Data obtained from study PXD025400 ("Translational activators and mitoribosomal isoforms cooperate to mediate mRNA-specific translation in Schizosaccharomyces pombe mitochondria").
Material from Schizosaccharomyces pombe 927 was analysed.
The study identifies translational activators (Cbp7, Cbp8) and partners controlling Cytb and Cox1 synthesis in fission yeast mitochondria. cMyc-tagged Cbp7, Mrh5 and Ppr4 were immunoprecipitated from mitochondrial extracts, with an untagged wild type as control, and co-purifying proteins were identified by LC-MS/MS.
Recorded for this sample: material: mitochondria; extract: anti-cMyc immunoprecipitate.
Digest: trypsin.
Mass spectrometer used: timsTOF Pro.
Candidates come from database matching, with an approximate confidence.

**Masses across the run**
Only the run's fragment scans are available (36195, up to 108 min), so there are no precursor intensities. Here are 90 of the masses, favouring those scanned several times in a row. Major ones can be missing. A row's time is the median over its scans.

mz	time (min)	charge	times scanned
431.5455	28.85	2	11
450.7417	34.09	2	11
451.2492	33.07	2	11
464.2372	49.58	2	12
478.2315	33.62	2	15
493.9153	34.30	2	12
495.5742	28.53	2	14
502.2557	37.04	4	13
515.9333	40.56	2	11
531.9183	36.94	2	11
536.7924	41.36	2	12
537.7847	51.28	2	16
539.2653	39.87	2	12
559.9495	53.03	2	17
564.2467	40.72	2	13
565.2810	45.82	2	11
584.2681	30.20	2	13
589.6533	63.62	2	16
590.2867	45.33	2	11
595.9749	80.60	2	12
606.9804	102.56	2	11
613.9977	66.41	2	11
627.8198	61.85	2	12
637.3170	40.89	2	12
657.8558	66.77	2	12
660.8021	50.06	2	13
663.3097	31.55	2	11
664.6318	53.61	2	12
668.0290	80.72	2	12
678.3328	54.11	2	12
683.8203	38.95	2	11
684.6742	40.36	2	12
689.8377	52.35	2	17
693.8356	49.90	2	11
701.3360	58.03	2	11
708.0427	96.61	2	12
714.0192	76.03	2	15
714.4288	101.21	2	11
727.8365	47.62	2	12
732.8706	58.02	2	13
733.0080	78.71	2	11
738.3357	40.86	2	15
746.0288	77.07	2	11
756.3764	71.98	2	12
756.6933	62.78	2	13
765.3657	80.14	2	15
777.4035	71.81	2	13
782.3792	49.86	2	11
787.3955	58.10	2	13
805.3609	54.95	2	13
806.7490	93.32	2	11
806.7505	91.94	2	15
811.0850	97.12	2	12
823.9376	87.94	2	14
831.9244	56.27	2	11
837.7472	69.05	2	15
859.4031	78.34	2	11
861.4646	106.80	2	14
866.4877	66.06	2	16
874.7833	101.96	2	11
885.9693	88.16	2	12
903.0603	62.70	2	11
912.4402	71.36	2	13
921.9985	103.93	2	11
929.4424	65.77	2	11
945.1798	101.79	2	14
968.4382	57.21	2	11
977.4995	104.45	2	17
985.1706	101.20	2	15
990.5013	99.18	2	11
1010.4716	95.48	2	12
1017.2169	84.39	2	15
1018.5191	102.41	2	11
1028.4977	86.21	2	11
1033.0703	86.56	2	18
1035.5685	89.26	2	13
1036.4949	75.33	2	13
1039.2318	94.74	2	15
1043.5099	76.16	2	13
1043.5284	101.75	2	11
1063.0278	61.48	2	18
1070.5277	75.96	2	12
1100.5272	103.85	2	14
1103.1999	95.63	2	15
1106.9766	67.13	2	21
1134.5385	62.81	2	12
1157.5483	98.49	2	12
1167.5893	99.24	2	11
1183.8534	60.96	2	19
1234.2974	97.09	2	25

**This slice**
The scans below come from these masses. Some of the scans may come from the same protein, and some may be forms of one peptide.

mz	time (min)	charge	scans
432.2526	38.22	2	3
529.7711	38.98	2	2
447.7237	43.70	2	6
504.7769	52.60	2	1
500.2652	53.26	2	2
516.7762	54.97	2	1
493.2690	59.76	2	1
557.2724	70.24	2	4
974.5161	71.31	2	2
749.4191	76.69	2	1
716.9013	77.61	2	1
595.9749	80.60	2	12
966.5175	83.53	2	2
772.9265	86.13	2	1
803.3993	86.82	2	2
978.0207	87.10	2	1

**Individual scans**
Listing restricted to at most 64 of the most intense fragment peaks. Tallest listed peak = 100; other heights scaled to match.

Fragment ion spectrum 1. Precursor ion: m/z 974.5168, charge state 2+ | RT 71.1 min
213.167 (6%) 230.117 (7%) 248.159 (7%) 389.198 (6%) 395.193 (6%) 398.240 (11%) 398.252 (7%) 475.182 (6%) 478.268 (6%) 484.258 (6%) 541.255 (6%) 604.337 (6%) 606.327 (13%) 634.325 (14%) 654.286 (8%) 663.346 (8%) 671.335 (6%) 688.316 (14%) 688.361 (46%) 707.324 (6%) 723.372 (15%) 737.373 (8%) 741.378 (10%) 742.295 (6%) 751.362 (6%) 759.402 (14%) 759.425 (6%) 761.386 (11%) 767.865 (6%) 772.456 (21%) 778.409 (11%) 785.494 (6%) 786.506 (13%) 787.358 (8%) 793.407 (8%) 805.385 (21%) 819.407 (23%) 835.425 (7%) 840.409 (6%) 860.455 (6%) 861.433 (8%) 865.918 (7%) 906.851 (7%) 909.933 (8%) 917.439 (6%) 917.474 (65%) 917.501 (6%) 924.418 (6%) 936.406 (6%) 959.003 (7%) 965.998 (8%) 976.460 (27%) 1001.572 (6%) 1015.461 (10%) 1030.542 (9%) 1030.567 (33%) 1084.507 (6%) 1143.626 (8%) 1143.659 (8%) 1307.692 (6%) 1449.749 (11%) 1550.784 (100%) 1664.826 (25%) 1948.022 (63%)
Assigned peaks:
- y2, 248.159
- y6, 688.361
- y7, 759.402
- y8, 860.455
- y9, 917.474
- y10, 1030.542
- y11, 1143.626
- y14, 1550.784
- y15, 1664.826
- b4, 398.240
- b7, 805.385
- y6-17, 671.335
- y7-18, 741.378
- b5-17, 478.268
- precursor-17^2, 965.998
- precursor, 1948.022
- PM[+15.9949]YIL internal, 634.325
Assignment: VLANPM[+15.9949]YILGTAPNTQTK
Estimated confidence: near certain
From: Protein OS-9 homolog (yos9, Q9UTC8)

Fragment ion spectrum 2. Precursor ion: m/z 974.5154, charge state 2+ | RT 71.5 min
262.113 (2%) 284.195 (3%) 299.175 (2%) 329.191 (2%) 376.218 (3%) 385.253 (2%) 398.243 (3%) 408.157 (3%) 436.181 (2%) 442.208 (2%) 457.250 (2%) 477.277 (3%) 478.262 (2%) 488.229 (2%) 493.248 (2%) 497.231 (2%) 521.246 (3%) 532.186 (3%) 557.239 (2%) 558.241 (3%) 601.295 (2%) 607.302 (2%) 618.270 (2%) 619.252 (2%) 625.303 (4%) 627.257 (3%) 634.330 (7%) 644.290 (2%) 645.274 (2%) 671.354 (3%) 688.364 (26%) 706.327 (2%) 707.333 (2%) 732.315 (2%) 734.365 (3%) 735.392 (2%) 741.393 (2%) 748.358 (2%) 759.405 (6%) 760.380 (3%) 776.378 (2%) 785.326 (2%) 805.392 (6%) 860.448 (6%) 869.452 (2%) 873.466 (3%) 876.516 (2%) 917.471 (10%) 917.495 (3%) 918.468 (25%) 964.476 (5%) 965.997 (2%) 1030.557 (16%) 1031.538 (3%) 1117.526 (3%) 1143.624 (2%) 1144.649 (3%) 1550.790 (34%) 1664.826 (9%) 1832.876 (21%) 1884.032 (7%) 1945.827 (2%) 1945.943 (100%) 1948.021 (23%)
Same precursor as scan 1 and at about the same time. Recurring here: that scan's y6, y7, y8, y9, y10, y11, y14 and y15.
Assigned peaks:
- y3, 376.218
- y6, 688.364
- y7, 759.405
- y8, 860.448
- y9, 917.471
- y10, 1030.557
- y11, 1143.624
- y14, 1550.790
- y15, 1664.826
- b3, 284.195
- b4, 398.243
- b7, 805.392
- b8, 918.468
- y7-18, 741.393
- b5-18, 477.277
- b5-17, 478.262
- b6-17, 625.303
- precursor-17^2, 965.997
- precursor, 1948.021
- PM[+15.9949]Y internal, 408.157
- PM[+15.9949]YI internal, 521.246
- PM[+15.9949]YIL internal, 634.330
Assignment: VLANPM[+15.9949]YILGTAPNTQTK
Estimated confidence: near certain
From: Protein OS-9 homolog (yos9, Q9UTC8)

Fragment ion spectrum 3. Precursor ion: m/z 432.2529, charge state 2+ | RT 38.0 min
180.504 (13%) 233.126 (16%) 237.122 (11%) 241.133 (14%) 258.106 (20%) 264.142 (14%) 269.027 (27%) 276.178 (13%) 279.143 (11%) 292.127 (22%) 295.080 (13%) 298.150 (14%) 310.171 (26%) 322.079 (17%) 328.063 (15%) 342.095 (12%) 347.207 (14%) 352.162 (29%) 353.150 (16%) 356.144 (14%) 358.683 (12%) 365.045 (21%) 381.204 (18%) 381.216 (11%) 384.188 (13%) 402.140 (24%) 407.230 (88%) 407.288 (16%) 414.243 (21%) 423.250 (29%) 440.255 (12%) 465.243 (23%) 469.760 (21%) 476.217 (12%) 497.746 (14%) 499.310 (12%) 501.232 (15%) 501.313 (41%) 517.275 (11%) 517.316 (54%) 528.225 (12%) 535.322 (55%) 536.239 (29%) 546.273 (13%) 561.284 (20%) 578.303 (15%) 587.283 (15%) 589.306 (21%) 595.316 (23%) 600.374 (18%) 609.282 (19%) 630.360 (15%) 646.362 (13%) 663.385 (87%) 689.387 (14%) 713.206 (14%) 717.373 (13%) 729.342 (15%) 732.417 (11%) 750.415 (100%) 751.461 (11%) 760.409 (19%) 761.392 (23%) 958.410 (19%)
Assigned peaks: -
Assignment: no confident match

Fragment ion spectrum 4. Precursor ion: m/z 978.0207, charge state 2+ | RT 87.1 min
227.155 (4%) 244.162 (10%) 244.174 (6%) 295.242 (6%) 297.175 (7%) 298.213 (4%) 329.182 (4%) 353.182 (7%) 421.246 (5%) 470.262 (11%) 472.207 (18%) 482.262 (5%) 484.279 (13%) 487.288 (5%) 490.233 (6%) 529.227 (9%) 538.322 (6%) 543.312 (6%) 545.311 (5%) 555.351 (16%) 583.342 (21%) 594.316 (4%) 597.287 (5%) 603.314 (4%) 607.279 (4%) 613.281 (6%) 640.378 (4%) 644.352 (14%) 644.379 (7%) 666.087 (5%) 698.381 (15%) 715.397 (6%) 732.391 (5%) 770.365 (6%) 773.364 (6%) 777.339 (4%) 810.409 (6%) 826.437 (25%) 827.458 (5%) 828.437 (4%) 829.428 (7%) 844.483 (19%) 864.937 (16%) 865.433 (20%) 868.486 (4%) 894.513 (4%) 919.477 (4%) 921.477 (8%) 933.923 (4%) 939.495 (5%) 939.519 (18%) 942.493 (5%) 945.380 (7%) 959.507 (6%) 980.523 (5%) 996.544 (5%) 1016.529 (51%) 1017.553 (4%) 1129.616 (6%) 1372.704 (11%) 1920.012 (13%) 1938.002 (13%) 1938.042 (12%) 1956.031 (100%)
Assigned peaks:
- y2, 244.162
- y5, 543.312
- y6, 644.352
- y8, 844.483
- y9, 959.507
- y10, 1016.529
- y11, 1129.616
- y13, 1372.704
- y16^2, 829.428
- y17^2, 864.937
- y18^2, 921.477
- b3, 298.213
- b5, 484.279
- b6, 583.342
- b7, 698.381
- b8, 826.437
- b9, 939.519
- b10, 996.544
- y8-17, 827.458
- y9-17, 942.493
- a6, 555.351
- EVDQ internal, 472.207
- y17^2 isotope, 865.433
Assignment: ILAGEVDQIGDLSTLADPK
Estimated confidence: near certain
From: Probable acetyl-coenzyme A synthetase (SPCC191.02c, P78773)

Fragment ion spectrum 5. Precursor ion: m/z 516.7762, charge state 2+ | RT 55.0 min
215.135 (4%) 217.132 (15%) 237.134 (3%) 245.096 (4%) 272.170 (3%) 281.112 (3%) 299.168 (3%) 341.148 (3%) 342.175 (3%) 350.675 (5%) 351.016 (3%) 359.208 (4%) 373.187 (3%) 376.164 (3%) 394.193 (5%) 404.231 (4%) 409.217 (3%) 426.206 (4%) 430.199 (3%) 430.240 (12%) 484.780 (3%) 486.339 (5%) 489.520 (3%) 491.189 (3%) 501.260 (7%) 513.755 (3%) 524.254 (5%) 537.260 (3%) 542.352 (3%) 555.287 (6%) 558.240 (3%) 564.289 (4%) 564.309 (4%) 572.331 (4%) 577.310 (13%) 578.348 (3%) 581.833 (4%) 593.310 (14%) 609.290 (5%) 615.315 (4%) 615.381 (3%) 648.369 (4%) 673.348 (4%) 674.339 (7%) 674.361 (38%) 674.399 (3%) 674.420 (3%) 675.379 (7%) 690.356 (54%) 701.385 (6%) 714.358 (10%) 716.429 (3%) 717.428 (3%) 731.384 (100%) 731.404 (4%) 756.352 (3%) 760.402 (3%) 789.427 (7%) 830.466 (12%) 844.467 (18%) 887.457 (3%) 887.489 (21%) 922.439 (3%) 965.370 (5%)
Assigned peaks:
- y2, 272.170
- y3, 359.208
- y4, 430.240
- y5, 577.310
- y7, 731.384
- y8, 844.467
- b7, 674.361
- y3-17, 342.175
- y7-17, 714.358
- GPFA internal, 373.187
Assignment: STIGPFASPR
Estimated confidence: near certain
From: Probable acetyl-coenzyme A synthetase (SPCC191.02c, P78773)

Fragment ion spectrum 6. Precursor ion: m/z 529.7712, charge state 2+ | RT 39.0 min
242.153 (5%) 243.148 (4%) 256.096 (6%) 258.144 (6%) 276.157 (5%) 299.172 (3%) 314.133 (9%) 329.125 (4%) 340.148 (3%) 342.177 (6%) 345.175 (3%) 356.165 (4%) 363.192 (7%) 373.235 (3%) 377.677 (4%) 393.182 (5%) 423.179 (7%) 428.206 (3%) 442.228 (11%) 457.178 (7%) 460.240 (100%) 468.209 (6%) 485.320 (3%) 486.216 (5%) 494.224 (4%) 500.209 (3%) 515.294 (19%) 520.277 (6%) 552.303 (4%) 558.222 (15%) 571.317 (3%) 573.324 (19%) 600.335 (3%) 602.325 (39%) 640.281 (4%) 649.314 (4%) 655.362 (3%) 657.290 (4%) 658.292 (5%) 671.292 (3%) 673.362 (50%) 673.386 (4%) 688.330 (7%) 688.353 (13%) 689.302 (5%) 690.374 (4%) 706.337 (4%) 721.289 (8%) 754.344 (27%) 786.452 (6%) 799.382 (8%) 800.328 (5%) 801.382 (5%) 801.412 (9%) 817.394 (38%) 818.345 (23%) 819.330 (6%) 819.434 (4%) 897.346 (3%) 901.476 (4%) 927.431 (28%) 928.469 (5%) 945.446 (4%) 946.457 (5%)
Assigned peaks:
- y2, 276.157
- y3, 363.192
- y4, 460.240
- y5, 573.324
- y6, 688.353
- y7, 817.394
- y8, 945.446
- b2, 242.153
- b4, 486.216
- y2-18, 258.144
- y3-18, 345.175
- y4-18, 442.228
- y7-18, 799.382
- y8-18, 927.431
- b4-18, 468.209
- PSE internal, 314.133
Assignment: IQEDIPSEK
Estimated confidence: near certain
From: Protein OS-9 homolog (yos9, Q9UTC8)

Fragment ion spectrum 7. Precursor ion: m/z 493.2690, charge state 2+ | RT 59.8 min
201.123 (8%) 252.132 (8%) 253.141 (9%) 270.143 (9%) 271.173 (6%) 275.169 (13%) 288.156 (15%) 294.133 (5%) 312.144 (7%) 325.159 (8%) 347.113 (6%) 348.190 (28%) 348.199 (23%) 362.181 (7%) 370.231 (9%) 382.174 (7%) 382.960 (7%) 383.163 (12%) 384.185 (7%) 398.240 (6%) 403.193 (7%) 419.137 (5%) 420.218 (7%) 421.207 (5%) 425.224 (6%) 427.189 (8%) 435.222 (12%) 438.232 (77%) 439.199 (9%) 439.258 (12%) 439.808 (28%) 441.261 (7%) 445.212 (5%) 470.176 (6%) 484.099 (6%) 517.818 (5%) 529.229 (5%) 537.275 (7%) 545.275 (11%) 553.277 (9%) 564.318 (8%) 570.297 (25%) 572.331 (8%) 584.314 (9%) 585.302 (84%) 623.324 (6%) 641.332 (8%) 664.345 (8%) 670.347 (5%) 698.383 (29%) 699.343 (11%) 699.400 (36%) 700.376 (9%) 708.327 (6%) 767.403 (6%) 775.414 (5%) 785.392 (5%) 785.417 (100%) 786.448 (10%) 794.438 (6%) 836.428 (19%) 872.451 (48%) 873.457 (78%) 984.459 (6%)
Assigned peaks:
- y3, 275.169
- y4, 438.232
- y5, 585.302
- y6, 698.383
- y7, 785.417
- y8, 872.451
- b2, 201.123
- b3, 288.156
- y4-17, 421.207
- y7-18, 767.403
- b3-18, 270.143
- SLF internal, 348.190
- FYA internal, 382.174
- SSLF internal, 435.222
- FYAG internal, 439.199
Assignment: LSSLFYAGK
Estimated confidence: near certain
From: Protein OS-9 homolog (yos9, Q9UTC8)

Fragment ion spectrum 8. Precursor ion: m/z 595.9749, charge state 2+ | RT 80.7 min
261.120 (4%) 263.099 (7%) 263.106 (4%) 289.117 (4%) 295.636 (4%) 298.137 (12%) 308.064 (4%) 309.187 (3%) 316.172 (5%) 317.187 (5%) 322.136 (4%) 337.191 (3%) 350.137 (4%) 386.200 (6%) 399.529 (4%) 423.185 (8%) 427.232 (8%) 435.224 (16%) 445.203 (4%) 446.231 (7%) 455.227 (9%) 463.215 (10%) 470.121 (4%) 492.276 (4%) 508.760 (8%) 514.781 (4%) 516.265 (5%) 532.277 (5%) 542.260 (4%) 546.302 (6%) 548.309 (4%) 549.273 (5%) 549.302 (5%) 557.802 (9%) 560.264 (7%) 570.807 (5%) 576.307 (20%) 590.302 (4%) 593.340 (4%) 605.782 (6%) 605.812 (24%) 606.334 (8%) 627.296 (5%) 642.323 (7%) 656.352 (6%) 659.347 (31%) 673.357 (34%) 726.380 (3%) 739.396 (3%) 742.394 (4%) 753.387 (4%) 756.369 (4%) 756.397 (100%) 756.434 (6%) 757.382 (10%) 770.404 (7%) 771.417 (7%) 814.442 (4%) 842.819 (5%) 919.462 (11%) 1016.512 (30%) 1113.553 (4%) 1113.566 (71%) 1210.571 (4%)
Assigned peaks: -
Assignment: unassigned

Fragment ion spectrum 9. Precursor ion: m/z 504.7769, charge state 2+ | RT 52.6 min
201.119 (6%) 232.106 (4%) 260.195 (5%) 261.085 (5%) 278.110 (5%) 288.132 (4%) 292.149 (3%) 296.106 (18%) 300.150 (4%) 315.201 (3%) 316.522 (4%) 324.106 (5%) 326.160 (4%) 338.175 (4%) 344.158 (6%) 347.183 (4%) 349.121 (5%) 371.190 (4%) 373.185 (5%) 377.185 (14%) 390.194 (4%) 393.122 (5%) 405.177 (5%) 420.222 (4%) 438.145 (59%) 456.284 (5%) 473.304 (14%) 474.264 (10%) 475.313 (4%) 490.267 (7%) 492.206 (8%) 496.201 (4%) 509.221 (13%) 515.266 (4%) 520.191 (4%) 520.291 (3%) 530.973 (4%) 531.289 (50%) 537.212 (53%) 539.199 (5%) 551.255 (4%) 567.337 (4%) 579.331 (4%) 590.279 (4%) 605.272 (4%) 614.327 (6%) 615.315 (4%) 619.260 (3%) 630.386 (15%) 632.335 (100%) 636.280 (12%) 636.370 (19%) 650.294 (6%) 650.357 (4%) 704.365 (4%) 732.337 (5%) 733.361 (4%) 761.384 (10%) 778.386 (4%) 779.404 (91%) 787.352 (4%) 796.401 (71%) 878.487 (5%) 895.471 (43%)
Assigned peaks:
- y2, 260.195
- y4, 473.304
- y5, 636.370
- y6, 796.401
- y7, 895.471
- b3, 373.185
- b5, 650.294
- y4-17, 456.284
- y6-17^2, 390.194
- b6-17, 732.337
- C[+57.0215]YN internal, 438.145
- YNVI internal, 490.267
- VC[+57.0215]YN internal, 537.212
Assignment: IVC[+57.0215]YNVIK
Estimated confidence: near certain
From: Protein OS-9 homolog (yos9, Q9UTC8)

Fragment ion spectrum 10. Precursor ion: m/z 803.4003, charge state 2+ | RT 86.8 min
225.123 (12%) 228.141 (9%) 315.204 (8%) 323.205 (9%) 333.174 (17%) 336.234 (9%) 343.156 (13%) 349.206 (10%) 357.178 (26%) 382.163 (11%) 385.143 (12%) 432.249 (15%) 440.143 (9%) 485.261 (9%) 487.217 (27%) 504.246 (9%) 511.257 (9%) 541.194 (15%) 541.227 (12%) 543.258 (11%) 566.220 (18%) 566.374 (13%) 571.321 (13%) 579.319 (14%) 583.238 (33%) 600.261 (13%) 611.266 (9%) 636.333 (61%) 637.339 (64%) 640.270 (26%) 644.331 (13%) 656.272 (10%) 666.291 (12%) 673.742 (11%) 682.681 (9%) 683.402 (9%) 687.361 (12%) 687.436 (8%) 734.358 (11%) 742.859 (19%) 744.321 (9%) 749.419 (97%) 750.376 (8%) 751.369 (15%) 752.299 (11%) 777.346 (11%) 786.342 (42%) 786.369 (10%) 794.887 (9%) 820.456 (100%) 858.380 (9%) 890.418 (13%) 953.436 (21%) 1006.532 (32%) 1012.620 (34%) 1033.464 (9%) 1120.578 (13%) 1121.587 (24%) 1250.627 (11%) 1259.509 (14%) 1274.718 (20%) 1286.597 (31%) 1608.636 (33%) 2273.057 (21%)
Assigned peaks:
- y3, 333.174
- y4, 432.249
- y5, 579.319
- y6, 636.333
- y7, 749.419
- y8, 820.456
- y9, 1006.532
- y10, 1120.578
- b3, 357.178
- b5, 600.261
- b6, 786.342
- b5-17, 583.238
- b8-17, 953.436
- precursor-17^2, 794.887
Assignment: NLEENWAIGFVEGK
Estimated confidence: near certain
From: Protein OS-9 homolog (yos9, Q9UTC8)

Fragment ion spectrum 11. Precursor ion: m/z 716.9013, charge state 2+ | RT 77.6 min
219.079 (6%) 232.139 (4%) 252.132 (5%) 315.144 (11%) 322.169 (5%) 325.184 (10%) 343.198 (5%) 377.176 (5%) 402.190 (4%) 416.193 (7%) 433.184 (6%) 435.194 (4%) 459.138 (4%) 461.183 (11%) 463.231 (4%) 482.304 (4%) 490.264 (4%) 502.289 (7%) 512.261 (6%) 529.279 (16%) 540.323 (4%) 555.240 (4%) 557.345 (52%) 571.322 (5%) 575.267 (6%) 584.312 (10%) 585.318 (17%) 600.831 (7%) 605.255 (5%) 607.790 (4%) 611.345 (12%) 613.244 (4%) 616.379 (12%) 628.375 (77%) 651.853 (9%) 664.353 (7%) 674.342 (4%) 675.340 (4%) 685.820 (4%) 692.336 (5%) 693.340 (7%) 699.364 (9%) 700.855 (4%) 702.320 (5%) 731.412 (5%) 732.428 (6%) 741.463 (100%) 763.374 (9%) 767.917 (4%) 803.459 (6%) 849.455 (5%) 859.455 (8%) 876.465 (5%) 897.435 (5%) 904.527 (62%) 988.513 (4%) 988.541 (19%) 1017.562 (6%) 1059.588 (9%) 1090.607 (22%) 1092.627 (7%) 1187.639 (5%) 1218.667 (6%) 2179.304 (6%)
Assigned peaks:
- y5, 557.345
- y6, 628.375
- y7, 741.463
- y8, 904.527
- y9, 1090.607
- y10, 1218.667
- b3, 343.198
- b4, 529.279
- b5, 692.336
- b7, 876.465
- y6-17, 611.345
- y10-18^2, 600.831
- y11-17^2, 651.853
- b3-18, 325.184
- QW internal, 315.144
- TQW internal, 416.193
Assignment: LTQWYIAPTAIR
Estimated confidence: near certain
From: Probable acetyl-coenzyme A synthetase (SPCC191.02c, P78773)

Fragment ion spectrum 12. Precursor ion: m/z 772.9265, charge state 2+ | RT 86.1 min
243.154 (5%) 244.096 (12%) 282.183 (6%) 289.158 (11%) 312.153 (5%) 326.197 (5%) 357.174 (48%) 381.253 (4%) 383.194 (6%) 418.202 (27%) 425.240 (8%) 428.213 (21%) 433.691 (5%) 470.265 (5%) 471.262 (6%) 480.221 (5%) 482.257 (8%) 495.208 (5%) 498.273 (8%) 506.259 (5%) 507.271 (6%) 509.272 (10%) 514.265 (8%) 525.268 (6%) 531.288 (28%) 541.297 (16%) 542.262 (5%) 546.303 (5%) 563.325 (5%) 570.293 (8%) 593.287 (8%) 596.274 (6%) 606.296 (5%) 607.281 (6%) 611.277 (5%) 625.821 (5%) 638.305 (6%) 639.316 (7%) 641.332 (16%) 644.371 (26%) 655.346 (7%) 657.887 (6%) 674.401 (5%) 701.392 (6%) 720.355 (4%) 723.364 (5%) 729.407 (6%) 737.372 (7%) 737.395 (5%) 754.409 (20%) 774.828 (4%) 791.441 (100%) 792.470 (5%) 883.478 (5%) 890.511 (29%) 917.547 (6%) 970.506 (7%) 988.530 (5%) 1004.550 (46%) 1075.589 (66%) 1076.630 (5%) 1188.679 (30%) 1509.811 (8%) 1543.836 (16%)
Assigned peaks:
- y2, 289.158
- y3, 418.202
- y4, 531.288
- y5, 644.371
- y6, 791.441
- y7, 890.511
- y8, 1004.550
- y9, 1075.589
- y10, 1188.679
- b3, 357.174
- b4, 470.265
- b5, 541.297
- b6, 655.346
- b7, 754.409
- y4-17, 514.265
- b6-17, 638.305
- b7-17, 737.372
- b8-18, 883.478
- NELA internal, 428.213
Assignment: INELANVFLIENR
Estimated confidence: near certain
From: Protein OS-9 homolog (yos9, Q9UTC8)

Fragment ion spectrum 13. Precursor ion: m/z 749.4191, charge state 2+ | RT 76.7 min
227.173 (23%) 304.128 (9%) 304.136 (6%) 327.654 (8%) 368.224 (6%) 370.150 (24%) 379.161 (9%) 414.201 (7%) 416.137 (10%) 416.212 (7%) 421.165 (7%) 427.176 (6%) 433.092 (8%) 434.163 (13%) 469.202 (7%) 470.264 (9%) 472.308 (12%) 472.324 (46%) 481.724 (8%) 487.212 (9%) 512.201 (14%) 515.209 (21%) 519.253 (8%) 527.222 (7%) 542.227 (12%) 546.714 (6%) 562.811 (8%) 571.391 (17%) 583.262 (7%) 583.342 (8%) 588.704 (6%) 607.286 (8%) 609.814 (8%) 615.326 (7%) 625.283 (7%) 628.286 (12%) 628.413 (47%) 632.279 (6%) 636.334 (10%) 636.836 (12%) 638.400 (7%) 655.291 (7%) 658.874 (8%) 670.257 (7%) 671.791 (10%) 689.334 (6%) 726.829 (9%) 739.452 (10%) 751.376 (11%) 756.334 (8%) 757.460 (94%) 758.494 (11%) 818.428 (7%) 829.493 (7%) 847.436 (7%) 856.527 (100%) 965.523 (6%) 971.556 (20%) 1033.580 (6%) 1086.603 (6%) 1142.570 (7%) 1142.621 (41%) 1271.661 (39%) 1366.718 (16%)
Assigned peaks:
- y4, 472.324
- y5, 571.391
- y6, 628.413
- y7, 757.460
- y8, 856.527
- y9, 971.556
- y11, 1142.621
- y12, 1271.661
- y12^2, 636.334
- b2, 227.173
- y7-18, 739.452
- y11-18^2, 562.811
- y13-18, 1366.718
- b6-17, 625.283
- IEGN internal, 414.201
- y12^2 isotope, 636.836
Assignment: IIEGNDVEGVLAIR
Estimated confidence: near certain
From: Probable acetyl-coenzyme A synthetase (SPCC191.02c, P78773)

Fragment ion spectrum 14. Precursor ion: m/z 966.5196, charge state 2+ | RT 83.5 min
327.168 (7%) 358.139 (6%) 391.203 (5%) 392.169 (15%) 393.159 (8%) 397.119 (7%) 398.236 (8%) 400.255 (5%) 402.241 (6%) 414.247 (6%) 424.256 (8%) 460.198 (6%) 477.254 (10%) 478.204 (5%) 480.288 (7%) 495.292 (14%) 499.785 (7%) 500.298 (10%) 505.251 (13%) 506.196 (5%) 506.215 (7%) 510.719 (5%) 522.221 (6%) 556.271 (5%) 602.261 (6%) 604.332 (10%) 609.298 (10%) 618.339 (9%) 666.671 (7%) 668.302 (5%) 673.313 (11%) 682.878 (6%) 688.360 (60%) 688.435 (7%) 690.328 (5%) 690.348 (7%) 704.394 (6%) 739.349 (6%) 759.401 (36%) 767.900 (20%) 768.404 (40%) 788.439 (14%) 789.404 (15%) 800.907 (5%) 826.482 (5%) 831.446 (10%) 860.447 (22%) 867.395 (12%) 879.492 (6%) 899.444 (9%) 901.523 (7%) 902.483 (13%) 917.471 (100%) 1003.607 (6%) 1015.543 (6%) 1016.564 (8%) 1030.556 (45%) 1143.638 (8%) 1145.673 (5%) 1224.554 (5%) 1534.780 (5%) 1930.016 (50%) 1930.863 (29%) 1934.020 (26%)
Against scan 2, this peptide measures about 15.99 Da lighter. Recurring here: that scan's b4, y6, y7, y8, y9, y10 and y11. Moved by the same mass: that scan's b7 to 789.404, b8 to 902.483, y14 to 1534.780.
Assigned peaks:
- y6, 688.360
- y7, 759.401
- y8, 860.447
- y9, 917.471
- y10, 1030.556
- y11, 1143.638
- y14, 1534.780
- y14^2, 767.900
- b4, 398.236
- b5, 495.292
- b7, 789.404
- b8, 902.483
- y9-18, 899.444
- b6-17, 609.298
- GTAP internal, 327.168
- PMYI internal, 505.251
Assignment: VLANPMYILGTAPNTQTK
Estimated confidence: very likely
From: Protein OS-9 homolog (yos9, Q9UTC8)

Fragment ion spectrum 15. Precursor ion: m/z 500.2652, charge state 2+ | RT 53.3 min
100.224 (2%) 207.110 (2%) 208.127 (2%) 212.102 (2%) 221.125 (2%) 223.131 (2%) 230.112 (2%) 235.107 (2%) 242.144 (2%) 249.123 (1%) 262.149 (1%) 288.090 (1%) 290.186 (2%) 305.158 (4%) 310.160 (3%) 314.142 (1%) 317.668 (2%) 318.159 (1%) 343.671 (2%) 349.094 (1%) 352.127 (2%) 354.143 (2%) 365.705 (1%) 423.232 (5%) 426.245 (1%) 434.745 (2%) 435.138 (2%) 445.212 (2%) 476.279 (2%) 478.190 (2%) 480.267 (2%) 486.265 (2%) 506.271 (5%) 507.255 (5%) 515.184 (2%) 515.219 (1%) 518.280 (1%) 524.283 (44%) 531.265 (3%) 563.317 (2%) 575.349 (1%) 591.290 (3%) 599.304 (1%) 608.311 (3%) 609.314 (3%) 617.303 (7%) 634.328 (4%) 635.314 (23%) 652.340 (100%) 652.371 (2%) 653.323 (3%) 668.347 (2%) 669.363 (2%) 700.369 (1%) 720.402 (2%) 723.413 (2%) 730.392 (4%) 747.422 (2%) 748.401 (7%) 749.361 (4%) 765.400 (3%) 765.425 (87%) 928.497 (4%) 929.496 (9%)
Assigned peaks:
- y3, 423.232
- y4, 524.283
- y5, 652.340
- y6, 765.425
- y7, 928.497
- b2, 235.107
- y2-17, 305.158
- y4-18, 506.271
- y4-17, 507.255
- y5-18, 634.328
- y5-17, 635.314
- y5-18^2, 317.668
- y5-17^2, 318.159
- y6-18, 747.422
- y6-17, 748.401
- a2, 207.110
- QT-18 internal, 212.102
- QT internal, 230.112
- TF internal, 249.123
Assignment: AYLQTTFR
Estimated confidence: near certain
From: Protein OS-9 homolog (yos9, Q9UTC8)

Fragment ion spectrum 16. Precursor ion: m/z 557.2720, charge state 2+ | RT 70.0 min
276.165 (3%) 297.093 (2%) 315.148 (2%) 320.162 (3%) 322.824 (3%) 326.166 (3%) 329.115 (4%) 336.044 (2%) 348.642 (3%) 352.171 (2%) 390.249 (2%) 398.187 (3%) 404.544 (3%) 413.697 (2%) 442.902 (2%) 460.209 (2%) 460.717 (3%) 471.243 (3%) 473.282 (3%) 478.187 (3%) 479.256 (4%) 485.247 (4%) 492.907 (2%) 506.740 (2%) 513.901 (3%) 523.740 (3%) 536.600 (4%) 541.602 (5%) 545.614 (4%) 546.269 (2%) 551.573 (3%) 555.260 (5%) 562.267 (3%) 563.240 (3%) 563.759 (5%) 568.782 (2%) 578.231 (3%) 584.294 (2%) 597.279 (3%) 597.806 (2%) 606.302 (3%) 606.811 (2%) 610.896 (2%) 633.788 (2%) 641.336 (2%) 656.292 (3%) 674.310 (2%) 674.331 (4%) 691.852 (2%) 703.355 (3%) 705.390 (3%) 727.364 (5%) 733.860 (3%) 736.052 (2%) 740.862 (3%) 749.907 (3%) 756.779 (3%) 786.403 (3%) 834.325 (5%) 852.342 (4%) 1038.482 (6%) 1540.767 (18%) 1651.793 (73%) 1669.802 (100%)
Assigned peaks: -
Assignment: unassigned

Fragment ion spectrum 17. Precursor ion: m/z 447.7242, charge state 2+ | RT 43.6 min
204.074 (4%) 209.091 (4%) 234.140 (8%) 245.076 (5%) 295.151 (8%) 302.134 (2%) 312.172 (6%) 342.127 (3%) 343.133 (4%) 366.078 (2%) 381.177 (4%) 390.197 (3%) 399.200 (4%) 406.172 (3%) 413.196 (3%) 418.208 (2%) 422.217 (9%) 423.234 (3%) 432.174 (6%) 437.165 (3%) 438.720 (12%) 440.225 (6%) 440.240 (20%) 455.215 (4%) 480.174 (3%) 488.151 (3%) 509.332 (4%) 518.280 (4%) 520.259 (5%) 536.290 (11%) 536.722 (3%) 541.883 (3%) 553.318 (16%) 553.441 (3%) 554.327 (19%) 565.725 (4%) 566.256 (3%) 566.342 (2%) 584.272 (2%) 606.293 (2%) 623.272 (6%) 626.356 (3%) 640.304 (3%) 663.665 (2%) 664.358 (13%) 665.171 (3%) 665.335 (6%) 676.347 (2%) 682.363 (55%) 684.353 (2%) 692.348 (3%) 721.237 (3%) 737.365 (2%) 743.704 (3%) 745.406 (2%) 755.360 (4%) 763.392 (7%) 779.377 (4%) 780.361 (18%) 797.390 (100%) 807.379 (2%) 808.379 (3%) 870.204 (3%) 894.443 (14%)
Assigned peaks: -
Assignment: none found

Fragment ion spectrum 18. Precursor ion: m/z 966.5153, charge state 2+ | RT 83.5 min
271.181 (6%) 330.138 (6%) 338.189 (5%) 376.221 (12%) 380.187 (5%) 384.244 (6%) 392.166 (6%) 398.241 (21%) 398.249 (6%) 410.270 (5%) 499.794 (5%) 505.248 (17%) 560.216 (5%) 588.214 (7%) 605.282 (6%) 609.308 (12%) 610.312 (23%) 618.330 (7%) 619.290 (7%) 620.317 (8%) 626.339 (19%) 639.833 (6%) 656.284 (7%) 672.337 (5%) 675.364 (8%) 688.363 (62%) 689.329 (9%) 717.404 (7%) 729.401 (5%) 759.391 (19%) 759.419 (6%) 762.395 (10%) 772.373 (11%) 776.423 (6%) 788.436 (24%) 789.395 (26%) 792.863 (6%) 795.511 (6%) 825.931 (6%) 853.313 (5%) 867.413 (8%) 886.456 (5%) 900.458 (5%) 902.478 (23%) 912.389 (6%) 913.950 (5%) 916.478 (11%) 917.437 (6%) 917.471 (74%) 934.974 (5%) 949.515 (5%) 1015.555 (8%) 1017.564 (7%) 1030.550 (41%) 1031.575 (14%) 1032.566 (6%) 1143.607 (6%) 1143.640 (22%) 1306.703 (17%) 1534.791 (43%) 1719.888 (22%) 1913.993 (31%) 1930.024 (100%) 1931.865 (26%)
Same precursor as scan 14 and at about the same time. Recurring here: that scan's b7, b8, y6, y7, y9, y10, y11 and y14.
Assigned peaks:
- y3, 376.221
- y6, 688.363
- y7, 759.391
- y9, 917.471
- y10, 1030.550
- y11, 1143.640
- y12, 1306.703
- y14, 1534.791
- y16, 1719.888
- b4, 398.241
- b6, 626.339
- b7, 789.395
- b8, 902.478
- b9, 1015.555
- y9-17, 900.458
- b6-17, 609.308
- b7-17, 772.373
- PMY internal, 392.166
- PMYI internal, 505.248
- PMYIL internal, 618.330
Assignment: VLANPMYILGTAPNTQTK
Estimated confidence: near certain
From: Protein OS-9 homolog (yos9, Q9UTC8)

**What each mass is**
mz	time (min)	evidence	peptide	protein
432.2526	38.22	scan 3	unassigned	-
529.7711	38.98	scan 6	IQEDIPSEK	yos9
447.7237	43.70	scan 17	unassigned	-
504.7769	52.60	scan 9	IVC[+57.0215]YNVIK	yos9
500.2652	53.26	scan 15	AYLQTTFR	yos9
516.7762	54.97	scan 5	STIGPFASPR	SPCC191.02c
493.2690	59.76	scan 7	LSSLFYAGK	yos9
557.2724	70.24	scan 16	unassigned	-
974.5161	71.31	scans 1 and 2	VLANPM[+15.9949]YILGTAPNTQTK	yos9
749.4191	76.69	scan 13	IIEGNDVEGVLAIR	SPCC191.02c
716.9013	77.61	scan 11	LTQWYIAPTAIR	SPCC191.02c
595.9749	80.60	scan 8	unassigned	-
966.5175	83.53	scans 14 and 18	VLANPMYILGTAPNTQTK	yos9
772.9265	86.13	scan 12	INELANVFLIENR	yos9
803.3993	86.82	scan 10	NLEENWAIGFVEGK	yos9
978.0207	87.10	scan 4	ILAGEVDQIGDLSTLADPK	SPCC191.02c

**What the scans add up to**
- Scans 1, 2, 6, 7, 9, 10, 12, 14, 15 and 18: 7 peptides of Protein OS-9 homolog (yos9, Q9UTC8). These scans cover residues 80-88, 124-136, 163-180, 182-203 and 260-276 of its 310 residues.
- Scans 4, 5, 11 and 13: 4 peptides of Probable acetyl-coenzyme A synthetase (SPCC191.02c, P78773). These scans cover residues 360-371, 464-477, 595-604 and 627-645 of its 662 residues.